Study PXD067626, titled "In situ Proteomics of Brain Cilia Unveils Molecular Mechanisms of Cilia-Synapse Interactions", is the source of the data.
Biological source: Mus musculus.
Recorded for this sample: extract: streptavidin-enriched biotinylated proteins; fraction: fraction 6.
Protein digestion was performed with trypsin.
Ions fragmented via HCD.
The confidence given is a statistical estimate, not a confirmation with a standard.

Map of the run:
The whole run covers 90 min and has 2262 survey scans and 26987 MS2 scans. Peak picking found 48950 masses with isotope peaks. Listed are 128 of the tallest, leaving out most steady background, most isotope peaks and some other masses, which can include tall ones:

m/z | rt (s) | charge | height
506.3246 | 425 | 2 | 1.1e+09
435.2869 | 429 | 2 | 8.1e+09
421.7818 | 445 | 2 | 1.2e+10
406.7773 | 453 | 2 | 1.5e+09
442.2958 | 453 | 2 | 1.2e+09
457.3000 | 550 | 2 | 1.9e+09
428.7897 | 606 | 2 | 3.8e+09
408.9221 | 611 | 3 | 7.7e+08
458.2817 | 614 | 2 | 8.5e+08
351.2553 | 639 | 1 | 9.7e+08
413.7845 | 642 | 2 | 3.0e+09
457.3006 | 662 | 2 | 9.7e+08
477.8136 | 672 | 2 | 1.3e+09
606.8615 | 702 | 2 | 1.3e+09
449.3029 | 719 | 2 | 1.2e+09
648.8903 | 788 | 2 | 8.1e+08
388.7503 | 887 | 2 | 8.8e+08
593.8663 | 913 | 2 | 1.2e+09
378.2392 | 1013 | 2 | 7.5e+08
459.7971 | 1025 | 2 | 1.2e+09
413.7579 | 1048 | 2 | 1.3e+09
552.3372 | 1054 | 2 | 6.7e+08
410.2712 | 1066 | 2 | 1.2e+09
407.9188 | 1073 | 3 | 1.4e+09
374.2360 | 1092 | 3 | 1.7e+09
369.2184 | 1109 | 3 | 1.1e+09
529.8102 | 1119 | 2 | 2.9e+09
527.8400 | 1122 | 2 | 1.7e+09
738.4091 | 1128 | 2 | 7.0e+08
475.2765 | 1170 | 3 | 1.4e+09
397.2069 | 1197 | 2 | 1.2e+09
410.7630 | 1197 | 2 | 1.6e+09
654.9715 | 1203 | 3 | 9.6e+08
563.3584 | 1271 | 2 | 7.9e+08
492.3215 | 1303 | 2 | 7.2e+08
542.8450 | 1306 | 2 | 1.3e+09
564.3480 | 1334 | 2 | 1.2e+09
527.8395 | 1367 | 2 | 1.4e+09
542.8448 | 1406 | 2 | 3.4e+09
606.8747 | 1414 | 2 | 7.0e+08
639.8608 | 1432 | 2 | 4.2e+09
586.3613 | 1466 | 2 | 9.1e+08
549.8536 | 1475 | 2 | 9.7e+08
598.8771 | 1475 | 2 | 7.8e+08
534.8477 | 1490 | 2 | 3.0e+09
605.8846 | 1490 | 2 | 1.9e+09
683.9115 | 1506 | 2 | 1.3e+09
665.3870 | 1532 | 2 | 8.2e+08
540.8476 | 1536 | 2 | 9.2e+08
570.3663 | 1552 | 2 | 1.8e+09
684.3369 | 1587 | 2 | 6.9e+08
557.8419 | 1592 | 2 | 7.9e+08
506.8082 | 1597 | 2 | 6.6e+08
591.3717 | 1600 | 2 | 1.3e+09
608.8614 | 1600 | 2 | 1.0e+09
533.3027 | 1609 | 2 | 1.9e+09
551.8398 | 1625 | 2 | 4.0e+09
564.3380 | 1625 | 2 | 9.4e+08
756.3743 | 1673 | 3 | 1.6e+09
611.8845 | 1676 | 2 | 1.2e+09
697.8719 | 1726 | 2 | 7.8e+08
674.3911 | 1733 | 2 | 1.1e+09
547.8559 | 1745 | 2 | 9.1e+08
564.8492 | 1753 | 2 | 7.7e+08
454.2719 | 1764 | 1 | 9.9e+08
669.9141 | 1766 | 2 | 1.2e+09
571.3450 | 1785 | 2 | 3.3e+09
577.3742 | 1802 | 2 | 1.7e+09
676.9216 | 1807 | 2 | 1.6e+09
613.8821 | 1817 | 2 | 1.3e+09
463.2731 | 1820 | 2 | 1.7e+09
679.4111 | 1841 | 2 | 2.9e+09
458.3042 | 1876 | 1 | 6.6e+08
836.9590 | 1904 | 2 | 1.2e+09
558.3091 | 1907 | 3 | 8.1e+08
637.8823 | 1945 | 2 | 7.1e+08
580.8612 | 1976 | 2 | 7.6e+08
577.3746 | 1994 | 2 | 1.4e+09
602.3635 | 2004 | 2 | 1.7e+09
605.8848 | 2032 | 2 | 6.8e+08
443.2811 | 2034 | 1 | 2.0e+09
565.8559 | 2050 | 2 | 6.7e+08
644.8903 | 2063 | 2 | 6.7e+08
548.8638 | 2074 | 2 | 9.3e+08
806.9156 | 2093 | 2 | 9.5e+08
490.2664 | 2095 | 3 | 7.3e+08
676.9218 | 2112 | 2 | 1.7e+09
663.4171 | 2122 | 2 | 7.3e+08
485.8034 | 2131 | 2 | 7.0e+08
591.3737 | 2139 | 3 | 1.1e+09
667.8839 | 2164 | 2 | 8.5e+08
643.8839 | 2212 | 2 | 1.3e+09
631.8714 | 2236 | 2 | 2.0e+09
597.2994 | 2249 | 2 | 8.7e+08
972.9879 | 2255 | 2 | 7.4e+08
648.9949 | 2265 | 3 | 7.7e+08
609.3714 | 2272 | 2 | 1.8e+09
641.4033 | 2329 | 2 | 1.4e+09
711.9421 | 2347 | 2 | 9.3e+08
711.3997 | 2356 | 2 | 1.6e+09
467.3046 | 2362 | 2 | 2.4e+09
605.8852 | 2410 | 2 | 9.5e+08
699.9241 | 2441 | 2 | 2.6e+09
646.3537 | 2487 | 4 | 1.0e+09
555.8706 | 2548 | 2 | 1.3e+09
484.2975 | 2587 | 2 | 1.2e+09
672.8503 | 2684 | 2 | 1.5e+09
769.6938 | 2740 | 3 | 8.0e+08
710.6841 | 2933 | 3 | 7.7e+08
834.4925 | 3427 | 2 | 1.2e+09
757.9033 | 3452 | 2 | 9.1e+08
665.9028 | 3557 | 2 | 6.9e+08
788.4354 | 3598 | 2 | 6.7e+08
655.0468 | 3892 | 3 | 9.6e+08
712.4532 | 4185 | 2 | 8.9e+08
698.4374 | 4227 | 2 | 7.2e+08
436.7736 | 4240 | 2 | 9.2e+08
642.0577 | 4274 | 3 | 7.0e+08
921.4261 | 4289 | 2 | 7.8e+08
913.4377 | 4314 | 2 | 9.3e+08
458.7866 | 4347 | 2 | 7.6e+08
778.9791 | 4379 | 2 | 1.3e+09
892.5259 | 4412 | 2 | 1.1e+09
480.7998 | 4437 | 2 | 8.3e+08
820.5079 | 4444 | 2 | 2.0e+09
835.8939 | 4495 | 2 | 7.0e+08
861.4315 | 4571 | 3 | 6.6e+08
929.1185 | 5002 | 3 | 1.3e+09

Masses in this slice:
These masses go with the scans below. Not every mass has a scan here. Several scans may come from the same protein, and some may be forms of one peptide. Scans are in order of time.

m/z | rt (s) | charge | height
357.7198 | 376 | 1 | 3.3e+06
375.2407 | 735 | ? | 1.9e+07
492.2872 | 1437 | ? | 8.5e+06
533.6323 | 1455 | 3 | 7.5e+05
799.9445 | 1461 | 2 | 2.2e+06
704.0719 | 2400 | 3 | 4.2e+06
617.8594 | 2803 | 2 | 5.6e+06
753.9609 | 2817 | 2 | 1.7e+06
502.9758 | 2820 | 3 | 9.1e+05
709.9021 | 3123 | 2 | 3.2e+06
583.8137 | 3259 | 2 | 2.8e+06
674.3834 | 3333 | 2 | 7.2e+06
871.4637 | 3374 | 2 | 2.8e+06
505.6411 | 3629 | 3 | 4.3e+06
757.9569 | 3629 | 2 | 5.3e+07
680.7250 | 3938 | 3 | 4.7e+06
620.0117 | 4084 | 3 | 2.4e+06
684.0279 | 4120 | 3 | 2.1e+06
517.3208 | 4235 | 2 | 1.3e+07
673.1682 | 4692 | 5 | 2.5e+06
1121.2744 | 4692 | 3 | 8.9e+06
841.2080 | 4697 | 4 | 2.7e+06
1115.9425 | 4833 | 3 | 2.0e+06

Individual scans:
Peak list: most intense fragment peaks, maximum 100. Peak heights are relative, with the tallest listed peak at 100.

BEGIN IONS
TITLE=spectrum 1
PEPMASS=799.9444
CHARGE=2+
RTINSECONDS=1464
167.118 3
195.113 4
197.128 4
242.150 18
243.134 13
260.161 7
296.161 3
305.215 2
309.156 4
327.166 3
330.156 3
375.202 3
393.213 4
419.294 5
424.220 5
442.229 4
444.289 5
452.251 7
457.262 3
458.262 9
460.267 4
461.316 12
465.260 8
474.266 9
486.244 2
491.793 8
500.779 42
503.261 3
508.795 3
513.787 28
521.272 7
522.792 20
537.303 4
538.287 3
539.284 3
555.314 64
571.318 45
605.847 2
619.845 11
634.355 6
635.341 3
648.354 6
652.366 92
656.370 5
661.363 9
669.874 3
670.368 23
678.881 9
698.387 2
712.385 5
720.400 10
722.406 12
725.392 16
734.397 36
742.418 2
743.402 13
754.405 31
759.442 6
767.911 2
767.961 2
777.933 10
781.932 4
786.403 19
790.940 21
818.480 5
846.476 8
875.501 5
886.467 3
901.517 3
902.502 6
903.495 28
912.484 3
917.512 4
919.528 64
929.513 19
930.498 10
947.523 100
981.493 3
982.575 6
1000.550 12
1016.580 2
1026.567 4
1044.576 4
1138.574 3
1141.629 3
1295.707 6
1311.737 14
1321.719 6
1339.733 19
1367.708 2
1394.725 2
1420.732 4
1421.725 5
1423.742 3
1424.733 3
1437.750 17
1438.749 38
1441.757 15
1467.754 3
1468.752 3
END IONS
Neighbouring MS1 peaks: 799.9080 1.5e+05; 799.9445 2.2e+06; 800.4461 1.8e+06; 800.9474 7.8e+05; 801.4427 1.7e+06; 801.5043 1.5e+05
Ranked matches:
* [+304.2071]-RPSNSTPPPTQL | 99%
From: Serine/threonine-protein phosphatase 2A 56 kDa regulatory subunit (Ppp2r5d, Q7TNL5)
Ion assignments: 260.161 [y2], 458.262 [y4], 555.314 [y5], 652.366 [y6], 1138.574 [y11], 461.316 [b1], 759.442 [b4], 846.476 [b5], 947.523 [b6], 474.266 [b6²⁺], 1044.576 [b7], 522.792 [b7²⁺], 1141.629 [b8], 571.318 [b8²⁺], 619.845 [b9²⁺], 1339.733 [b10], 670.368 [b10²⁺], 734.397 [b11²⁺], 242.150 [y2-H2O], 243.134 [y2-NH3], 537.303 [y5-H2O], 538.287 [y5-NH3], 634.355 [y6-H2O], 635.341 [y6-NH3], 742.418 [b4-NH3], 929.513 [b6-H2O], 930.498 [b6-NH3], 465.260 [b6-H2O²⁺], 1026.567 [b7-H2O], 513.787 [b7-H2O²⁺], 1321.719 [b10-H2O], 661.363 [b10-H2O²⁺], 725.392 [b11-H2O²⁺], 818.480 [a5], 919.528 [a6], 1016.580 [a7], 1311.737 [a10], 790.940 [prec-H2O²⁺], 167.118 [internal-PP-CO], 195.113 [internal-PP], 296.161 [internal-TPP], 309.156 [internal-PTQ-H2O], 327.166 [internal-PTQ], 393.213 [internal-TPPP], 424.220 [internal-PPTQ], 521.272 [internal-PPPTQ], 305.215 [whole tag]

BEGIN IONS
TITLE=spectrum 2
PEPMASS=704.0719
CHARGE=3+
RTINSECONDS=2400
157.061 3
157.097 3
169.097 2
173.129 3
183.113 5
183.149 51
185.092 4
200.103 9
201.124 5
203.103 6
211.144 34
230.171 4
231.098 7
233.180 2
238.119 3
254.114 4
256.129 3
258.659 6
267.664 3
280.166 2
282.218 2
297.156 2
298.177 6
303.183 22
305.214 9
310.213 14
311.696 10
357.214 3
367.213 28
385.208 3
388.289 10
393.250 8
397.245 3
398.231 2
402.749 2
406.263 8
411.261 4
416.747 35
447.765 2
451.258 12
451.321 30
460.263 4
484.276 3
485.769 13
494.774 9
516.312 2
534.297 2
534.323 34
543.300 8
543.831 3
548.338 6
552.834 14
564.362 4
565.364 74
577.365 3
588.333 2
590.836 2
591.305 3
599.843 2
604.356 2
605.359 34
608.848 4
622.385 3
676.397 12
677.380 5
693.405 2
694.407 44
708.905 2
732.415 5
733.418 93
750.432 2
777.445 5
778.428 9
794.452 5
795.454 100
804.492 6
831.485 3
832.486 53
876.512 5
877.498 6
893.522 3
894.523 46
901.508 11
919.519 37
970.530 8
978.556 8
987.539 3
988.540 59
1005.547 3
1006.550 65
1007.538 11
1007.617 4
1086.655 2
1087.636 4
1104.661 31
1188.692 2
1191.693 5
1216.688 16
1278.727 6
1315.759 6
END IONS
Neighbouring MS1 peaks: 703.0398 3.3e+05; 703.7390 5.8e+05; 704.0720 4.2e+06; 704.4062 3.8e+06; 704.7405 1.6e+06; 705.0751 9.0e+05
Ranked matches:
* [+304.2071]-TQAQVSSPIVTENK[+304.2071] | 99%
From: Rho GTPase-activating protein 32 (Arhgap32, Q811P8)
Ion assignments: 451.321 [y1], 565.364 [y2], 694.407 [y3], 795.454 [y4], 398.231 [y4²⁺], 894.523 [y5], 447.765 [y5²⁺], 1007.617 [y6], 1104.661 [y7], 552.834 [y7²⁺], 1191.693 [y8], 1278.727 [y9], 406.263 [b1], 534.323 [b2], 605.359 [b3], 733.418 [b4], 832.486 [b5], 919.519 [b6], 1006.550 [b7], 1216.688 [b9], 1315.759 [b10], 548.338 [y2-NH3], 676.397 [y3-H2O], 677.380 [y3-NH3], 777.445 [y4-H2O], 778.428 [y4-NH3], 876.512 [y5-H2O], 877.498 [y5-NH3], 1086.655 [y7-H2O], 1087.636 [y7-NH3], 543.831 [y7-H2O²⁺], 516.312 [b2-H2O], 588.333 [b3-NH3], 901.508 [b6-H2O], 988.540 [b7-H2O], 577.365 [a3], 804.492 [a5], 978.556 [a7], 1188.692 [a9], 157.097 [internal-SP-CO], 173.129 [internal-VT-CO], 183.113 [internal-VT-H2O], 183.149 [internal-PI-CO], 185.092 [internal-SP], 200.103 [internal-QA], 201.124 [internal-VT], 203.103 [internal-TE-CO], 211.144 [internal-PI], 231.098 [internal-TE], 280.166 [internal-SPI-H2O], 298.177 [internal-SPI], 310.213 [internal-PIV], 385.208 [internal-SSPI], 397.245 [internal-SPIV], 411.261 [internal-PIVT], 305.214 [whole tag]

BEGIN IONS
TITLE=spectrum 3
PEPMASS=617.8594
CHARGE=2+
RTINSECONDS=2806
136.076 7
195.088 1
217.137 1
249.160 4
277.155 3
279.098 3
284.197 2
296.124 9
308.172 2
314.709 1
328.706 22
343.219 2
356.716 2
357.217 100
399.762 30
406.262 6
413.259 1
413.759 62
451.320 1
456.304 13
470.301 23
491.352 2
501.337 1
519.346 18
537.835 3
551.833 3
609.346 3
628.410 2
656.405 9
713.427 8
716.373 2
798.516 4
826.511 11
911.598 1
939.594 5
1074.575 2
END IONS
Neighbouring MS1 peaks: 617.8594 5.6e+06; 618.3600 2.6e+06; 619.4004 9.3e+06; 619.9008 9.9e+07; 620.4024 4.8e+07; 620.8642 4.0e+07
Ranked matches:
* [+304.2071]-TIHGLIYN | 99%
From: Serine/threonine-protein phosphatase 2A 56 kDa regulatory subunit (Ppp2r5d, Q7TNL5)
Ion assignments: 296.124 [y2], 716.373 [y6], 406.262 [b1], 519.346 [b2], 656.405 [b3], 713.427 [b4], 357.217 [b4²⁺], 826.511 [b5], 413.759 [b5²⁺], 939.594 [b6], 470.301 [b6²⁺], 551.833 [b7²⁺], 279.098 [y2-NH3], 501.337 [b2-H2O], 491.352 [a2], 628.410 [a3], 798.516 [a5], 911.598 [a6], 609.346 [prec-NH3²⁺], 195.088 [internal-HG], 249.160 [internal-IY-CO], 277.155 [internal-IY], 284.197 [internal-GLI], 308.172 [internal-IHG], 136.076 [imm(Y)]

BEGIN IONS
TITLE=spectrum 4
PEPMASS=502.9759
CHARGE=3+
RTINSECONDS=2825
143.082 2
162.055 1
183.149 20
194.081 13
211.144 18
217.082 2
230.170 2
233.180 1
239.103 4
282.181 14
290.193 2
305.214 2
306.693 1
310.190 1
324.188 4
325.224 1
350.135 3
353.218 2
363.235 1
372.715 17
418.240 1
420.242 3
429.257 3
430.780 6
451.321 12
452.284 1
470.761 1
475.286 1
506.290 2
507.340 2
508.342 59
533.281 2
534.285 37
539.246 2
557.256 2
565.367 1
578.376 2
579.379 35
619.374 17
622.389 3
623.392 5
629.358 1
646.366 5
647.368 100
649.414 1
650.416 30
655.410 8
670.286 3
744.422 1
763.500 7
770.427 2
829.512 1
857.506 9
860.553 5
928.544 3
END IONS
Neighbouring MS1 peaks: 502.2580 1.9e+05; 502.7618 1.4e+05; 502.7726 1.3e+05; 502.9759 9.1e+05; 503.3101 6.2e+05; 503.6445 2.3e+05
Ranked matches:
* [+304.2071]-DNIPLAAGK[+304.2071] | 99%
From: Phosphatidylinositol polyphosphate 5-phosphatase type IV (Inpp5e, Q9JII1)
Ion assignments: 451.321 [y1], 508.342 [y2], 579.379 [y3], 290.193 [y3²⁺], 650.416 [y4], 763.500 [y5], 860.553 [y6], 430.780 [y6²⁺], 420.242 [b1], 534.285 [b2], 647.368 [b3], 744.422 [b4], 857.506 [b5], 928.544 [b6], 629.358 [b3-H2O], 506.290 [a2], 619.374 [a3], 829.512 [a5], 143.082 [internal-AA], 183.149 [internal-IP-CO], 211.144 [internal-IP], 282.181 [internal-PLA], 353.218 [internal-PLAA], 305.214 [whole tag]

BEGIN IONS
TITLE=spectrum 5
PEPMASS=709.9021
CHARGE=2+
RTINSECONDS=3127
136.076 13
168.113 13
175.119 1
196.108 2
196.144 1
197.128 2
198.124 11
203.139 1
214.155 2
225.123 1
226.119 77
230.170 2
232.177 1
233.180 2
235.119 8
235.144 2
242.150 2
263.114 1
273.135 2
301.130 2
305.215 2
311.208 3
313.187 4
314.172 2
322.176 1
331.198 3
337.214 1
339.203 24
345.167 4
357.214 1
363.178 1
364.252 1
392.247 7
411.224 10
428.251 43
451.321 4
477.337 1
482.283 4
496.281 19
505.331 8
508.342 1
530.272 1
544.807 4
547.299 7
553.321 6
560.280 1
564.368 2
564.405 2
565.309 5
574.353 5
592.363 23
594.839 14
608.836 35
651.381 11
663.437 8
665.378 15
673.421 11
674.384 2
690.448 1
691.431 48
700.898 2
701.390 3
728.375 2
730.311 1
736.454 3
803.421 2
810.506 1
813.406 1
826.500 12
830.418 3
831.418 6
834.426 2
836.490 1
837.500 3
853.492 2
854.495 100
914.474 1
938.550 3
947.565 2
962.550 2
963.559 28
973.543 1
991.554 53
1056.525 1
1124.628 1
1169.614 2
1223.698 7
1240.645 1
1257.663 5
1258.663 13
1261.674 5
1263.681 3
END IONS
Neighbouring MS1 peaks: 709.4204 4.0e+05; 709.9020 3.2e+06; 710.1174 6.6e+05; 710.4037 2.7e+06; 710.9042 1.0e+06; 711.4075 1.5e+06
Ranked matches:
* [+304.2071]-SLSVYHPQLA | 99%
From: Serine/threonine-protein phosphatase 2A 56 kDa regulatory subunit (Ppp2r5d, Q7TNL5)
Ion assignments: 203.139 [y2], 331.198 [y3], 428.251 [y4], 565.309 [y5], 728.375 [y6], 914.474 [y8], 392.247 [b1], 505.331 [b2], 592.363 [b3], 691.431 [b4], 854.495 [b5], 991.554 [b6], 496.281 [b6²⁺], 544.807 [b7²⁺], 608.836 [b8²⁺], 665.378 [b9²⁺], 313.187 [y3-H2O], 314.172 [y3-NH3], 411.224 [y4-NH3], 574.353 [b3-H2O], 673.421 [b4-H2O], 836.490 [b5-H2O], 973.543 [b6-H2O], 364.252 [a1], 477.337 [a2], 564.368 [a3], 663.437 [a4], 826.500 [a5], 963.559 [a6], 700.898 [prec-H2O²⁺], 701.390 [prec-NH3²⁺], 198.124 [internal-PQ-CO], 214.155 [internal-QL-CO], 226.119 [internal-PQ], 235.119 [internal-HP], 242.150 [internal-QL], 273.135 [internal-YH-CO], 301.130 [internal-YH], 339.203 [internal-PQL], 363.178 [internal-HPQ], 136.076 [imm(Y)], 305.215 [whole tag]

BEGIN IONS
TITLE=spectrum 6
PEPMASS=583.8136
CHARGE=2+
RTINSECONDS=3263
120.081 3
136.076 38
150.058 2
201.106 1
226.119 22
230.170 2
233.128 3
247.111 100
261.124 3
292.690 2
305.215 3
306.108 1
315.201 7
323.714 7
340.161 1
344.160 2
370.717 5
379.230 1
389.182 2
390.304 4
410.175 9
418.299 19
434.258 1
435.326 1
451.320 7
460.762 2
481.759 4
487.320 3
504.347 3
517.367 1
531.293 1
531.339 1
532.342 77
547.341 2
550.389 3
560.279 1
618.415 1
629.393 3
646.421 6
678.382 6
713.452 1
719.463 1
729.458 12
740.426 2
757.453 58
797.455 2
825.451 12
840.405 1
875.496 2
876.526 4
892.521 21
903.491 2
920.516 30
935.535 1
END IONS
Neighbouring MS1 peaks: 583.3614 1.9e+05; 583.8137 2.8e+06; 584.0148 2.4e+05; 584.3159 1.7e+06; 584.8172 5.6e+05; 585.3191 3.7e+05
Ranked matches:
* [+304.2071]-LNPQYPM | 99%
From: Serine/threonine-protein phosphatase 2A 56 kDa regulatory subunit (Ppp2r5d, Q7TNL5)
Ion assignments: 150.058 [y1], 247.111 [y2], 410.175 [y3], 418.299 [b1], 532.342 [b2], 629.393 [b3], 757.453 [b4], 920.516 [b5], 740.426 [b4-NH3], 903.491 [b5-NH3], 390.304 [a1], 504.347 [a2], 729.458 [a4], 892.521 [a5], 226.119 [internal-PQ], 233.128 [internal-YP-CO], 261.124 [internal-YP], 340.161 [internal-NPQ], 389.182 [internal-PQY], 136.076 [imm(Y)], 305.215 [whole tag]

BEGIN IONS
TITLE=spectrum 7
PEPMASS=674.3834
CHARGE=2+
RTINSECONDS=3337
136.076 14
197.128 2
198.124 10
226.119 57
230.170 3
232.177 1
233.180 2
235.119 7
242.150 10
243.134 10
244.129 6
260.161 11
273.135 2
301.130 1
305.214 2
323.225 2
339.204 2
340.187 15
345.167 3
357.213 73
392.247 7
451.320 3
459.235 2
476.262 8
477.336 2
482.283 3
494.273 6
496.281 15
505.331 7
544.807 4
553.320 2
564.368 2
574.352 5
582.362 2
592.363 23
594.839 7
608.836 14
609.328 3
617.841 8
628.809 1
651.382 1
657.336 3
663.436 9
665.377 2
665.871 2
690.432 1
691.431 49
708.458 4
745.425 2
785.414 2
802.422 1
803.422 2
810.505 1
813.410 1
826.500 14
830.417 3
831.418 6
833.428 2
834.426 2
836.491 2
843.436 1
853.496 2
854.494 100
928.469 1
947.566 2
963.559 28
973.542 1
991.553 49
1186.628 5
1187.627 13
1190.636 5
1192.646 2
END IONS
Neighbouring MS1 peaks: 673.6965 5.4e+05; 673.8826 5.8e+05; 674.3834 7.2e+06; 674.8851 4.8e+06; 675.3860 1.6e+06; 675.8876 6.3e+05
Against scan 5, this peptide measures about 71.04 Da lighter. Shared peaks include scan 5's b2, b3, b4, b5, b6, b6²⁺, b7²⁺ and b8²⁺. Moved by the same mass: that scan's y3 to 260.161 (y2 here), y4 to 357.213 (y3 here), y5 to 494.273 (y4 here), y6 to 657.336 (y5 here), y8 to 843.436 (y7 here).
Ranked matches:
* [+304.2071]-SLSVYHPQL | 99%
From: Serine/threonine-protein phosphatase 2A 56 kDa regulatory subunit (Ppp2r5d, Q7TNL5)
Ion assignments: 260.161 [y2], 357.213 [y3], 494.273 [y4], 657.336 [y5], 843.436 [y7], 392.247 [b1], 505.331 [b2], 592.363 [b3], 691.431 [b4], 854.494 [b5], 991.553 [b6], 496.281 [b6²⁺], 544.807 [b7²⁺], 608.836 [b8²⁺], 242.150 [y2-H2O], 243.134 [y2-NH3], 339.204 [y3-H2O], 340.187 [y3-NH3], 476.262 [y4-H2O], 574.352 [b3-H2O], 836.491 [b5-H2O], 973.542 [b6-H2O], 477.336 [a2], 564.368 [a3], 663.436 [a4], 826.500 [a5], 963.559 [a6], 665.377 [prec-H2O²⁺], 665.871 [prec-NH3²⁺], 198.124 [internal-PQ-CO], 226.119 [internal-PQ], 235.119 [internal-HP], 273.135 [internal-YH-CO], 301.130 [internal-YH], 136.076 [imm(Y)], 305.214 [whole tag]

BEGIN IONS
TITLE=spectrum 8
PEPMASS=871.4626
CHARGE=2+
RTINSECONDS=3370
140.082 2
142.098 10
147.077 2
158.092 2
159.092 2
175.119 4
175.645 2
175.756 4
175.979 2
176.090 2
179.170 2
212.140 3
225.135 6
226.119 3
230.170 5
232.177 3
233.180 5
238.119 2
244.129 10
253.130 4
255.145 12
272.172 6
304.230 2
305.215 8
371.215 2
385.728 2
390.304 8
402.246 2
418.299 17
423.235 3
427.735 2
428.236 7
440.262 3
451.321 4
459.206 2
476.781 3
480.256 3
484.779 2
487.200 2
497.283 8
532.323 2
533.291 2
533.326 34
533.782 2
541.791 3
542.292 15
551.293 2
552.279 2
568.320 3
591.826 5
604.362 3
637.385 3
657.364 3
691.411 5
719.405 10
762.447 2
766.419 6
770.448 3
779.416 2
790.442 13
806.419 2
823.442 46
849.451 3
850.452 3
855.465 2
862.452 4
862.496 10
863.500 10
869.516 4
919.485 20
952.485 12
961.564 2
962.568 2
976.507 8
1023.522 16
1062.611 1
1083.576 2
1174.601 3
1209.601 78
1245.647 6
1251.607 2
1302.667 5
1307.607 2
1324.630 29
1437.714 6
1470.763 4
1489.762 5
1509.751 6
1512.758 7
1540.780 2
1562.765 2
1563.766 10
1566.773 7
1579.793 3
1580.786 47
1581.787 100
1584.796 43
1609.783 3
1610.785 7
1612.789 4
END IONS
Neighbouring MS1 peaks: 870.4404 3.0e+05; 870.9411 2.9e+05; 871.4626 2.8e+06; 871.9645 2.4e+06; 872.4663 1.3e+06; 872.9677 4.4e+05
Ranked matches:
* [+304.2071]-LDWAEGPTAGPAPR | 99%
From: FHF complex subunit HOOK-interacting protein 1B (Fhip1b, Q3U2I3)
Ion assignments: 175.119 [y1], 272.172 [y2], 440.262 [y4], 497.283 [y5], 568.320 [y6], 766.419 [y8], 823.442 [y9], 952.485 [y10], 1023.522 [y11], 1209.601 [y12], 1324.630 [y13], 418.299 [b1], 533.326 [b2], 719.405 [b3], 790.442 [b4], 919.485 [b5], 976.507 [b6], 1174.601 [b8], 1245.647 [b9], 1302.667 [b10], 1470.763 [b12], 158.092 [y1-NH3], 255.145 [y2-NH3], 423.235 [y4-NH3], 480.256 [y5-NH3], 551.293 [y6-NH3], 806.419 [y9-NH3], 1307.607 [y13-NH3], 390.304 [a1], 691.411 [a3], 762.447 [a4], 862.452 [prec-H2O²⁺], 226.119 [internal-AGP], 159.092 [imm(W)], 305.215 [whole tag]

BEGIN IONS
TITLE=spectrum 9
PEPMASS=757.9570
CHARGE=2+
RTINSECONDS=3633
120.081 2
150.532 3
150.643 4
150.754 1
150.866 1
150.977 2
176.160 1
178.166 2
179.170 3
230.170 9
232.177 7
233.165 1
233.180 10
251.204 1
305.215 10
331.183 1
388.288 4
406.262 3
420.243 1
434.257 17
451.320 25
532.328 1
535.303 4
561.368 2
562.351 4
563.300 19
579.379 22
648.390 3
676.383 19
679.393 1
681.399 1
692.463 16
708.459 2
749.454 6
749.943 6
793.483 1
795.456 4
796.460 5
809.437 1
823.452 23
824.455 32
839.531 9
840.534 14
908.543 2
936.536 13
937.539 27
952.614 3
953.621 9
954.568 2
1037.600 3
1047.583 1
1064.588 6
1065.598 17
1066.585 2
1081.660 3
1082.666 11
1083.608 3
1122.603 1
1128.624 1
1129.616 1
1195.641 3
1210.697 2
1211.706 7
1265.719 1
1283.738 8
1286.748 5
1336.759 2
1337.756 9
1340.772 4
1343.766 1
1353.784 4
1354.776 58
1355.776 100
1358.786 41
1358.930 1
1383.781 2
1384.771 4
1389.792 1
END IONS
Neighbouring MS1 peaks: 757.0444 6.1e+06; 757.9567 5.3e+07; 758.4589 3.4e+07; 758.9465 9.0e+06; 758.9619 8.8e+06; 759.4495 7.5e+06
Ranked matches:
* [+304.2071]-EELFIQK[+304.2071] | 99%
From: Serine/threonine-protein phosphatase 2A 56 kDa regulatory subunit (Ppp2r5d, Q7TNL5)
Ion assignments: 451.320 [y1], 579.379 [y2], 692.463 [y3], 839.531 [y4], 952.614 [y5], 1081.660 [y6], 434.257 [b1], 563.300 [b2], 676.383 [b3], 823.452 [b4], 936.536 [b5], 1064.588 [b6], 561.368 [y2-H2O], 562.351 [y2-NH3], 532.328 [y6-H2O²⁺], 406.262 [a1], 535.303 [a2], 648.390 [a3], 795.456 [a4], 908.543 [a5], 120.081 [imm(F)], 305.215 [whole tag]

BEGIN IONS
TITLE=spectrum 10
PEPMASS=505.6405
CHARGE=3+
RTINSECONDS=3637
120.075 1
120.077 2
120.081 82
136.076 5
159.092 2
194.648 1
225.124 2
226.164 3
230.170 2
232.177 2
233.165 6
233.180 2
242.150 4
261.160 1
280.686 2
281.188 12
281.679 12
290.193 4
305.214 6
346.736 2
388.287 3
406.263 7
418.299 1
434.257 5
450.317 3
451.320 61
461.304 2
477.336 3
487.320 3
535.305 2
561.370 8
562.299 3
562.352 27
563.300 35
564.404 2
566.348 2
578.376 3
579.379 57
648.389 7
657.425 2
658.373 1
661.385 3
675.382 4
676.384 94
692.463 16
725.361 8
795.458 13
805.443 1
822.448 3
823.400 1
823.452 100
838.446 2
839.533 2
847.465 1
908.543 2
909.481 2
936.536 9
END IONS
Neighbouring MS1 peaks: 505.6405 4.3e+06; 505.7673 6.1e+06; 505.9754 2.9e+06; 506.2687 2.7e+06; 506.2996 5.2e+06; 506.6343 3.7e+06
Same neutral mass as scan 9, at another charge and at about the same time. Recurring here: that scan's b2, b3, b4, b5, y1, y2, y3 and y4.
Ranked matches:
* [+304.2071]-EELFIQK[+304.2071] | 98%
From: Serine/threonine-protein phosphatase 2A 56 kDa regulatory subunit (Ppp2r5d, Q7TNL5)
Ion assignments: 451.320 [y1], 226.164 [y1²⁺], 579.379 [y2], 290.193 [y2²⁺], 692.463 [y3], 346.736 [y3²⁺], 839.533 [y4], 434.257 [b1], 563.300 [b2], 676.384 [b3], 823.452 [b4], 936.536 [b5], 561.370 [y2-H2O], 562.352 [y2-NH3], 281.679 [y2-NH3²⁺], 658.373 [b3-H2O], 805.443 [b4-H2O], 406.263 [a1], 535.305 [a2], 648.389 [a3], 795.458 [a4], 908.543 [a5], 233.165 [internal-LF-CO], 242.150 [internal-IQ], 261.160 [internal-LF], 120.081 [imm(F)], 305.214 [whole tag]

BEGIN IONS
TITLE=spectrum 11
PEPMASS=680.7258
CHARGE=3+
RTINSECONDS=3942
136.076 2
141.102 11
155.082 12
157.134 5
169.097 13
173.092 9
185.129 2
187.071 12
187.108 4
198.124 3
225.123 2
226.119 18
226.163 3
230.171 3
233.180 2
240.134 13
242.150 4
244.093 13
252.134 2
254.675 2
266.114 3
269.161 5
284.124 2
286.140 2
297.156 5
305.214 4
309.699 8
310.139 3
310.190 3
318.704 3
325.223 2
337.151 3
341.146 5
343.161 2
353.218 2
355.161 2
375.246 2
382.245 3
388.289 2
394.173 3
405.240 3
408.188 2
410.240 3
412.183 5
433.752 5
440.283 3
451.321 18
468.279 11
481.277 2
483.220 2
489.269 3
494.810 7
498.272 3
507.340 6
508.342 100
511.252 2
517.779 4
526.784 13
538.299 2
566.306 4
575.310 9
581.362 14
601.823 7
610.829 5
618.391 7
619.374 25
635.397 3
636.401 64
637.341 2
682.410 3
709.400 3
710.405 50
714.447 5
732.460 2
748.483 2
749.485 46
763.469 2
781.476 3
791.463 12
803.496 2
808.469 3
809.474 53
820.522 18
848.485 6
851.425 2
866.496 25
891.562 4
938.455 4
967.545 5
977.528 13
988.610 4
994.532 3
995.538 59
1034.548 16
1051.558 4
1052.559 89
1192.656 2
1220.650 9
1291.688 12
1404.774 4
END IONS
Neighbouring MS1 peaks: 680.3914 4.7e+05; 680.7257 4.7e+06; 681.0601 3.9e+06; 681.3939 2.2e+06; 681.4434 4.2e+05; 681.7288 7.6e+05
Ranked matches:
* [+304.2071]-YIEVGEGPAALQGK[+304.2071] | 99%
From: Rho GTPase-activating protein 32 (Arhgap32, Q811P8)
Ion assignments: 451.321 [y1], 226.163 [y1²⁺], 508.342 [y2], 254.675 [y2²⁺], 636.401 [y3], 318.704 [y3²⁺], 749.485 [y4], 375.246 [y4²⁺], 820.522 [y5], 891.562 [y6], 988.610 [y7], 494.810 [y7²⁺], 468.279 [b1], 581.362 [b2], 710.405 [b3], 809.474 [b4], 866.496 [b5], 995.538 [b6], 1052.559 [b7], 1220.650 [b9], 1291.688 [b10], 1404.774 [b11], 618.391 [y3-H2O], 619.374 [y3-NH3], 310.190 [y3-NH3²⁺], 732.460 [y4-NH3], 803.496 [y5-NH3], 791.463 [b4-H2O], 848.485 [b5-H2O], 977.528 [b6-H2O], 1034.548 [b7-H2O], 440.283 [a1], 682.410 [a3], 781.476 [a4], 967.545 [a6], 1192.656 [a9], 141.102 [internal-PA-CO], 155.082 [internal-GP], 157.134 [internal-AL-CO], 169.097 [internal-PA], 185.129 [internal-AL], 187.071 [internal-GE], 226.119 [internal-GPA], 240.134 [internal-PAA], 242.150 [internal-LQ], 244.093 [internal-GEG], 266.114 [internal-EGP-H2O], 284.124 [internal-EGP], 286.140 [internal-EVG], 297.156 [internal-GPAA], 341.146 [internal-GEGP], 343.161 [internal-VGEG], 353.218 [internal-PAAL], 355.161 [internal-EGPA], 481.277 [internal-PAALQ], 538.299 [internal-PAALQG], 136.076 [imm(Y)], 305.214 [whole tag]

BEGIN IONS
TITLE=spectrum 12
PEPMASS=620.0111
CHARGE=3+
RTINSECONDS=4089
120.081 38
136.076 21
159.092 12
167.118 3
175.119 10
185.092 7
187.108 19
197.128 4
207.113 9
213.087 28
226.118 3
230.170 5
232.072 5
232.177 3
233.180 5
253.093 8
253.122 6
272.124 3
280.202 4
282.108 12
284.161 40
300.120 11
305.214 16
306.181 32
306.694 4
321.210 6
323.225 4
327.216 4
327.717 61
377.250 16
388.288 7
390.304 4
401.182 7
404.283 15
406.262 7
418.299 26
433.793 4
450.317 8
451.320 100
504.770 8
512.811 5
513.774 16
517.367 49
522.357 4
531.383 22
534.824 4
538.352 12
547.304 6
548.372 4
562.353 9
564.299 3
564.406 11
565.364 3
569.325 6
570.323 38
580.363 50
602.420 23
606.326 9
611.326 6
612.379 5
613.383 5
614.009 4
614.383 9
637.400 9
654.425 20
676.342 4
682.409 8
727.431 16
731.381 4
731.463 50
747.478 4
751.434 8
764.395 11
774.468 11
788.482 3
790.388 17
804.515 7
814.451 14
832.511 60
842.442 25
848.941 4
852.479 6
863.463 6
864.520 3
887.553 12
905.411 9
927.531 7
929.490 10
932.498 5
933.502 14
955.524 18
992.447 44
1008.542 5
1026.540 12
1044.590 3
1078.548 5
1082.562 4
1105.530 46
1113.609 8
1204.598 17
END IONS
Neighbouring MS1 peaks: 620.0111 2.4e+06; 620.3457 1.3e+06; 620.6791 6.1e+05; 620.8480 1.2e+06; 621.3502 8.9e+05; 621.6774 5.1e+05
Ranked matches:
* [+304.2071]-VIHVLSDNELC[+57.0215]VR | 99%
From: DnaJ heat shock protein family (Hsp40) member C13 (Dnajc13, D4AFX7)
Ion assignments: 175.119 [y1], 547.304 [y4], 676.342 [y5], 790.388 [y6], 905.411 [y7], 992.447 [y8], 1105.530 [y9], 1204.598 [y10], 404.283 [b1], 517.367 [b2], 654.425 [b3], 327.717 [b3²⁺], 377.250 [b4²⁺], 433.793 [b5²⁺], 534.824 [b7²⁺], 614.009 [prec-H2O³⁺], 305.214 [whole tag]

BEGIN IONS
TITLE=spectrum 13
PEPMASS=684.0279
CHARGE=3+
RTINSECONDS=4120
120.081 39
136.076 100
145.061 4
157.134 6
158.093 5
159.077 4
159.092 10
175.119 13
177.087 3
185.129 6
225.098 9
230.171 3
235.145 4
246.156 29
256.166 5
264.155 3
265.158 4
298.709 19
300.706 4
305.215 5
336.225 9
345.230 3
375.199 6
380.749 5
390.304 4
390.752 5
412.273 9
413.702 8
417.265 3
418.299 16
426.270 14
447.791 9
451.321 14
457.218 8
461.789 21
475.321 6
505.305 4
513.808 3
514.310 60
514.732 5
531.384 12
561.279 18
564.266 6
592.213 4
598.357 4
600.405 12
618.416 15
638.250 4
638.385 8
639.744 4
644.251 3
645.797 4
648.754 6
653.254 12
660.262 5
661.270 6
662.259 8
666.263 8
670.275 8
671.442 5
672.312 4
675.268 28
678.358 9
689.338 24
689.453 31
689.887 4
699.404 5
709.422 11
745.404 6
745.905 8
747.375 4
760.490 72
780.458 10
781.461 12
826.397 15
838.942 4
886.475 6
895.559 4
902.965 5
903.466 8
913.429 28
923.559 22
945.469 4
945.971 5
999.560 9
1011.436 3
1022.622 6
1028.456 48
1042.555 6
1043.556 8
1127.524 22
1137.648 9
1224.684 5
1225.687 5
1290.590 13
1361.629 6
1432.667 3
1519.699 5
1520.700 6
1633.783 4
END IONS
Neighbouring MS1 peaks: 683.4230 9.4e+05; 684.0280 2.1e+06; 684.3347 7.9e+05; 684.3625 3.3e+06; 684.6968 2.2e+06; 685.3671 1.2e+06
Ranked matches:
* [+304.2071]-LLSAAYVDSHQWEAR | 99%
From: Small ribosomal subunit protein mS27 (Mrps27, Q8BK72)
Ion assignments: 175.119 [y1], 246.156 [y2], 375.199 [y3], 561.279 [y4], 689.338 [y5], 826.397 [y6], 413.702 [y6²⁺], 913.429 [y7], 457.218 [y7²⁺], 1028.456 [y8], 514.732 [y8²⁺], 1127.524 [y9], 564.266 [y9²⁺], 1290.590 [y10], 645.797 [y10²⁺], 1361.629 [y11], 1432.667 [y12], 1519.699 [y13], 418.299 [b1], 531.384 [b2], 618.416 [b3], 689.453 [b4], 760.490 [b5], 923.559 [b6], 1022.622 [b7], 1137.648 [b8], 1224.684 [b9], 745.404 [b11²⁺], 902.965 [b13²⁺], 158.093 [y1-NH3], 672.312 [y5-NH3], 1011.436 [y8-NH3], 600.405 [b3-H2O], 671.442 [b4-H2O], 390.304 [a1], 895.559 [a6], 678.358 [prec-NH3³⁺], 159.077 [internal-SA], 225.098 [internal-SH], 136.076 [imm(Y)], 159.092 [imm(W)], 305.215 [whole tag], 745.905 [b11²⁺ 13C], 903.466 [b13²⁺ 13C], 1225.687 [b9 13C], 1520.700 [y13 13C]

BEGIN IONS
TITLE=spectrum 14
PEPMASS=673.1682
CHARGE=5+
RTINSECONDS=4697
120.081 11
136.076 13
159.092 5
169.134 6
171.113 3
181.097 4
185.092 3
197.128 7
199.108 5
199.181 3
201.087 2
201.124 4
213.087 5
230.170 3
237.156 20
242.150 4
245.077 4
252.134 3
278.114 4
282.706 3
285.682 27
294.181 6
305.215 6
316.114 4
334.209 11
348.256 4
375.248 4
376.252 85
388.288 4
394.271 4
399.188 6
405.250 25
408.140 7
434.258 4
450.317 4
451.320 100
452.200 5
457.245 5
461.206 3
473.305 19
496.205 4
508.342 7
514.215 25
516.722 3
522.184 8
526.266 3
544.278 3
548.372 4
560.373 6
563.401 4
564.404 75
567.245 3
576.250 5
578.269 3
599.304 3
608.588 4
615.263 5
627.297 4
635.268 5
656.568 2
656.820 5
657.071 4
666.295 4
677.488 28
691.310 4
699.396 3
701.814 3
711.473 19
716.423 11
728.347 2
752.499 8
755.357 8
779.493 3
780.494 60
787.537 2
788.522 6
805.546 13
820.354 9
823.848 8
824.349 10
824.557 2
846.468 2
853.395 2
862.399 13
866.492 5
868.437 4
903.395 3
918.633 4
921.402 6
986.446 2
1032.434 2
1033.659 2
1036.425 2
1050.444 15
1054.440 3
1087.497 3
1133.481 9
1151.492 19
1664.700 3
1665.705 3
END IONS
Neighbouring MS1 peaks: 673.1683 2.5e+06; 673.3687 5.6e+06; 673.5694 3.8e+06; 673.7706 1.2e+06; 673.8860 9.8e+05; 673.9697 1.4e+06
Ranked matches:
* [+304.2071]-APPPLPPVYSM[+15.9949]ETETPTAEDIQLLK[+304.2071] | 90%
From: Serine/threonine-protein phosphatase 2A 56 kDa regulatory subunit (Ppp2r5d, Q7TNL5)
Ion assignments: 451.320 [y1], 564.404 [y2], 282.706 [y2²⁺], 677.488 [y3], 805.546 [y4], 918.633 [y5], 1033.659 [y6], 716.423 [y10²⁺], 376.252 [b1], 473.305 [b2], 780.494 [b5], 787.537 [y4-H2O], 788.522 [y4-NH3], 348.256 [a1], 752.499 [a5], 169.134 [internal-PV-CO], 171.113 [internal-TP-CO], 181.097 [internal-TP-H2O], 197.128 [internal-PV], 199.108 [internal-TP], 201.087 [internal-AE], 242.150 [internal-IQ], 245.077 [internal-ED], 294.181 [internal-PPV], 316.114 [internal-AED], 399.188 [internal-PTAE], 405.250 [internal-PPPL], 457.245 [internal-PPVY], 514.215 [internal-PTAED], 544.278 [internal-PPVYS], 627.297 [internal-PTAEDI], 691.310 [internal-PPVYSM[+15.9949]], 136.076 [imm(Y)], 305.215 [whole tag]

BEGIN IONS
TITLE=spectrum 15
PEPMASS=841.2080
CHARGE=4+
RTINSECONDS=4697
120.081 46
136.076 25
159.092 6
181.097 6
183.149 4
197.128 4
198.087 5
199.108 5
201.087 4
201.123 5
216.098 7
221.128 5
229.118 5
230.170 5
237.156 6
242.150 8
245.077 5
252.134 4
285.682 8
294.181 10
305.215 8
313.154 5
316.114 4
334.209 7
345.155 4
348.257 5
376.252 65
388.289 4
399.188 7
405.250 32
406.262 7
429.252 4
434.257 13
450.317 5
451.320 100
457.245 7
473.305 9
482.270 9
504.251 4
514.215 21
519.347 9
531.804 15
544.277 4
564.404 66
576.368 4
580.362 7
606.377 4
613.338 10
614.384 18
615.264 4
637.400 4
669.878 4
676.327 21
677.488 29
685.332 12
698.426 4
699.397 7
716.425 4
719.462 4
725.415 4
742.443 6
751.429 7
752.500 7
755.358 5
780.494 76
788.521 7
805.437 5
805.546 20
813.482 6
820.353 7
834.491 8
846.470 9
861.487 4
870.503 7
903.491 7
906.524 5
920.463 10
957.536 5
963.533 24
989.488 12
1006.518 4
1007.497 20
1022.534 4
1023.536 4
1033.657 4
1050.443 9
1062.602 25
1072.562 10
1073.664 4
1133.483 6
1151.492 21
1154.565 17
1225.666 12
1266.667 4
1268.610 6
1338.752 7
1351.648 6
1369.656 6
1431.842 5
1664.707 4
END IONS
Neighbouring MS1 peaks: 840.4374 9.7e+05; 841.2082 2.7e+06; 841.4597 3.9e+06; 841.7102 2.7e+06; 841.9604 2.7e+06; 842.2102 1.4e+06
The same neutral mass as scan 14, in a different charge state and at about the same time. The peaks in common include scan 14's b2, b5, y1, y2, y3, y4, y6 and y10²⁺.
Ranked matches:
* [+304.2071]-APPPLPPVYSM[+15.9949]ETETPTAEDIQLLK[+304.2071] | 90%
From: Serine/threonine-protein phosphatase 2A 56 kDa regulatory subunit (Ppp2r5d, Q7TNL5)
Ion assignments: 451.320 [y1], 564.404 [y2], 677.488 [y3], 805.546 [y4], 1033.657 [y6], 1431.842 [y10], 716.425 [y10²⁺], 376.252 [b1], 473.305 [b2], 780.494 [b5], 1073.664 [b8], 788.521 [y4-NH3], 348.257 [a1], 752.500 [a5], 294.181 [internal-PPV], 316.114 [internal-AED], 399.188 [internal-PTAE], 405.250 [internal-PPPL], 457.245 [internal-PPVY], 514.215 [internal-PTAED], 544.277 [internal-PPVYS], 136.076 [imm(Y)], 305.215 [whole tag]

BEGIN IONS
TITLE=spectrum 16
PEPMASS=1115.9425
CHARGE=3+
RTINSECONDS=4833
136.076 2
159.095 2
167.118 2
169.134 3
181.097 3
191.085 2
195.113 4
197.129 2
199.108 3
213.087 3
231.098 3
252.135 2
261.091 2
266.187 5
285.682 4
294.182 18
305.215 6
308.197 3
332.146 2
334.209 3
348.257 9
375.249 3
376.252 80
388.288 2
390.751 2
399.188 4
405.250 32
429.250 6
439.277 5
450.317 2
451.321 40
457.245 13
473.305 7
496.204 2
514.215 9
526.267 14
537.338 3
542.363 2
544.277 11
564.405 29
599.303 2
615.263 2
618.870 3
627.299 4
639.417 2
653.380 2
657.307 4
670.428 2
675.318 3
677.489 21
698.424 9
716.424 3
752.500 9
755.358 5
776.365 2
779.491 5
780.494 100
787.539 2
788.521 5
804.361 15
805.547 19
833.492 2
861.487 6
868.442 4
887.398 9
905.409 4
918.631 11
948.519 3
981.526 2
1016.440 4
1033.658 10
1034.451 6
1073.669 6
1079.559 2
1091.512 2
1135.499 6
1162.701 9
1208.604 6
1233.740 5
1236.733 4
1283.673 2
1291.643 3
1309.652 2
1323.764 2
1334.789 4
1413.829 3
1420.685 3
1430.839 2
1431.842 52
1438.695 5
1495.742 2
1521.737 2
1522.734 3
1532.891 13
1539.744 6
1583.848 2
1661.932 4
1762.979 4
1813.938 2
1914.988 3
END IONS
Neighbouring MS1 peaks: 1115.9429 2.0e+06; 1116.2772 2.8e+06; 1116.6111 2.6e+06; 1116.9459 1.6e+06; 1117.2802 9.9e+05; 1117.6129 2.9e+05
Compared with scan 15, this peptide measures about 16.00 Da lighter. Recurring here: scan 15's b8, y1, y2, y3, y4, y6, y10 and y10²⁺.
Ranked matches:
* [+304.2071]-APPPLPPVYSMETETPTAEDIQLLK[+304.2071] | 99%
From: Serine/threonine-protein phosphatase 2A 56 kDa regulatory subunit (Ppp2r5d, Q7TNL5)
Ion assignments: 451.321 [y1], 564.405 [y2], 677.489 [y3], 805.547 [y4], 918.631 [y5], 1033.658 [y6], 1162.701 [y7], 1233.740 [y8], 1334.789 [y9], 1431.842 [y10], 716.424 [y10²⁺], 1532.891 [y11], 1661.932 [y12], 1762.979 [y13], 1283.673 [y20²⁺], 376.252 [b1], 473.305 [b2], 780.494 [b5], 1073.669 [b8], 1236.733 [b9], 1323.764 [b10], 1583.848 [b12], 1813.938 [b14], 1914.988 [b15], 787.539 [y4-H2O], 788.521 [y4-NH3], 1413.829 [y10-H2O], 348.257 [a1], 542.363 [a3], 752.500 [a5], 167.118 [internal-PP-CO], 169.134 [internal-PV-CO], 181.097 [internal-TP-H2O], 195.113 [internal-PP], 197.129 [internal-PV], 199.108 [internal-TP], 213.087 [internal-ET-H2O], 231.098 [internal-ET], 261.091 [internal-ME], 294.182 [internal-PPV], 308.197 [internal-PPL], 332.146 [internal-TET], 399.188 [internal-PTAE], 405.250 [internal-PPPL], 457.245 [internal-PPVY], 514.215 [internal-PTAED], 544.277 [internal-PPVYS], 627.299 [internal-PTAEDI], 675.318 [internal-PPVYSM], 136.076 [imm(Y)], 305.215 [whole tag]

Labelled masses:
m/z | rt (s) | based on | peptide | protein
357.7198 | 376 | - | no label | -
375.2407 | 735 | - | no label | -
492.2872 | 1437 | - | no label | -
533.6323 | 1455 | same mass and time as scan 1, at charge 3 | [+304.2071]-RPSNSTPPPTQL | Ppp2r5d
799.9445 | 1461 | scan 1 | [+304.2071]-RPSNSTPPPTQL | Ppp2r5d
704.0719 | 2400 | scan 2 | [+304.2071]-TQAQVSSPIVTENK[+304.2071] | Arhgap32
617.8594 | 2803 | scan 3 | [+304.2071]-TIHGLIYN | Ppp2r5d
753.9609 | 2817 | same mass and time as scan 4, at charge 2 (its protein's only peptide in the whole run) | [+304.2071]-DNIPLAAGK[+304.2071] | Inpp5e (rests on one peptide)
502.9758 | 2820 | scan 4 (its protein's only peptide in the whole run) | [+304.2071]-DNIPLAAGK[+304.2071] | Inpp5e (rests on one peptide)
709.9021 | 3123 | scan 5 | [+304.2071]-SLSVYHPQLA | Ppp2r5d
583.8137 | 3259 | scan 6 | [+304.2071]-LNPQYPM | Ppp2r5d
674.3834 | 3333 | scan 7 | [+304.2071]-SLSVYHPQL | Ppp2r5d
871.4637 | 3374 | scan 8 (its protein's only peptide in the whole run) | [+304.2071]-LDWAEGPTAGPAPR | Fhip1b (rests on one peptide)
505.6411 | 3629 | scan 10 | [+304.2071]-EELFIQK[+304.2071] | Ppp2r5d
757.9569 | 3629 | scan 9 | [+304.2071]-EELFIQK[+304.2071] | Ppp2r5d
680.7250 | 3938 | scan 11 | [+304.2071]-YIEVGEGPAALQGK[+304.2071] | Arhgap32
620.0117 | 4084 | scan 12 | [+304.2071]-VIHVLSDNELC[+57.0215]VR | Dnajc13
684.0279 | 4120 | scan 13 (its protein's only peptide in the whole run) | [+304.2071]-LLSAAYVDSHQWEAR | Mrps27 (rests on one peptide)
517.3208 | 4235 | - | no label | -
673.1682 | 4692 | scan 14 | [+304.2071]-APPPLPPVYSM[+15.9949]ETETPTAEDIQLLK[+304.2071] | Ppp2r5d
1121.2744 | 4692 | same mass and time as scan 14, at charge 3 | [+304.2071]-APPPLPPVYSM[+15.9949]ETETPTAEDIQLLK[+304.2071] | Ppp2r5d
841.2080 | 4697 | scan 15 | [+304.2071]-APPPLPPVYSM[+15.9949]ETETPTAEDIQLLK[+304.2071] | Ppp2r5d
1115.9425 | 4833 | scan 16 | [+304.2071]-APPPLPPVYSMETETPTAEDIQLLK[+304.2071] | Ppp2r5d

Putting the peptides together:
- Scans 1, 3, 5, 6, 7, 9, 10, 14, 15 and 16: 7 peptides of Serine/threonine-protein phosphatase 2A 56 kDa regulatory subunit (Ppp2r5d, Q7TNL5). These scans cover residues 51-62, 108-114, 328-337, 454-461, 508-514 and 517-541 of its 595 residues.
- Scans 2 and 11: 2 peptides of Rho GTPase-activating protein 32 (Arhgap32, Q811P8). These scans cover residues 607-634 of its 2089 residues.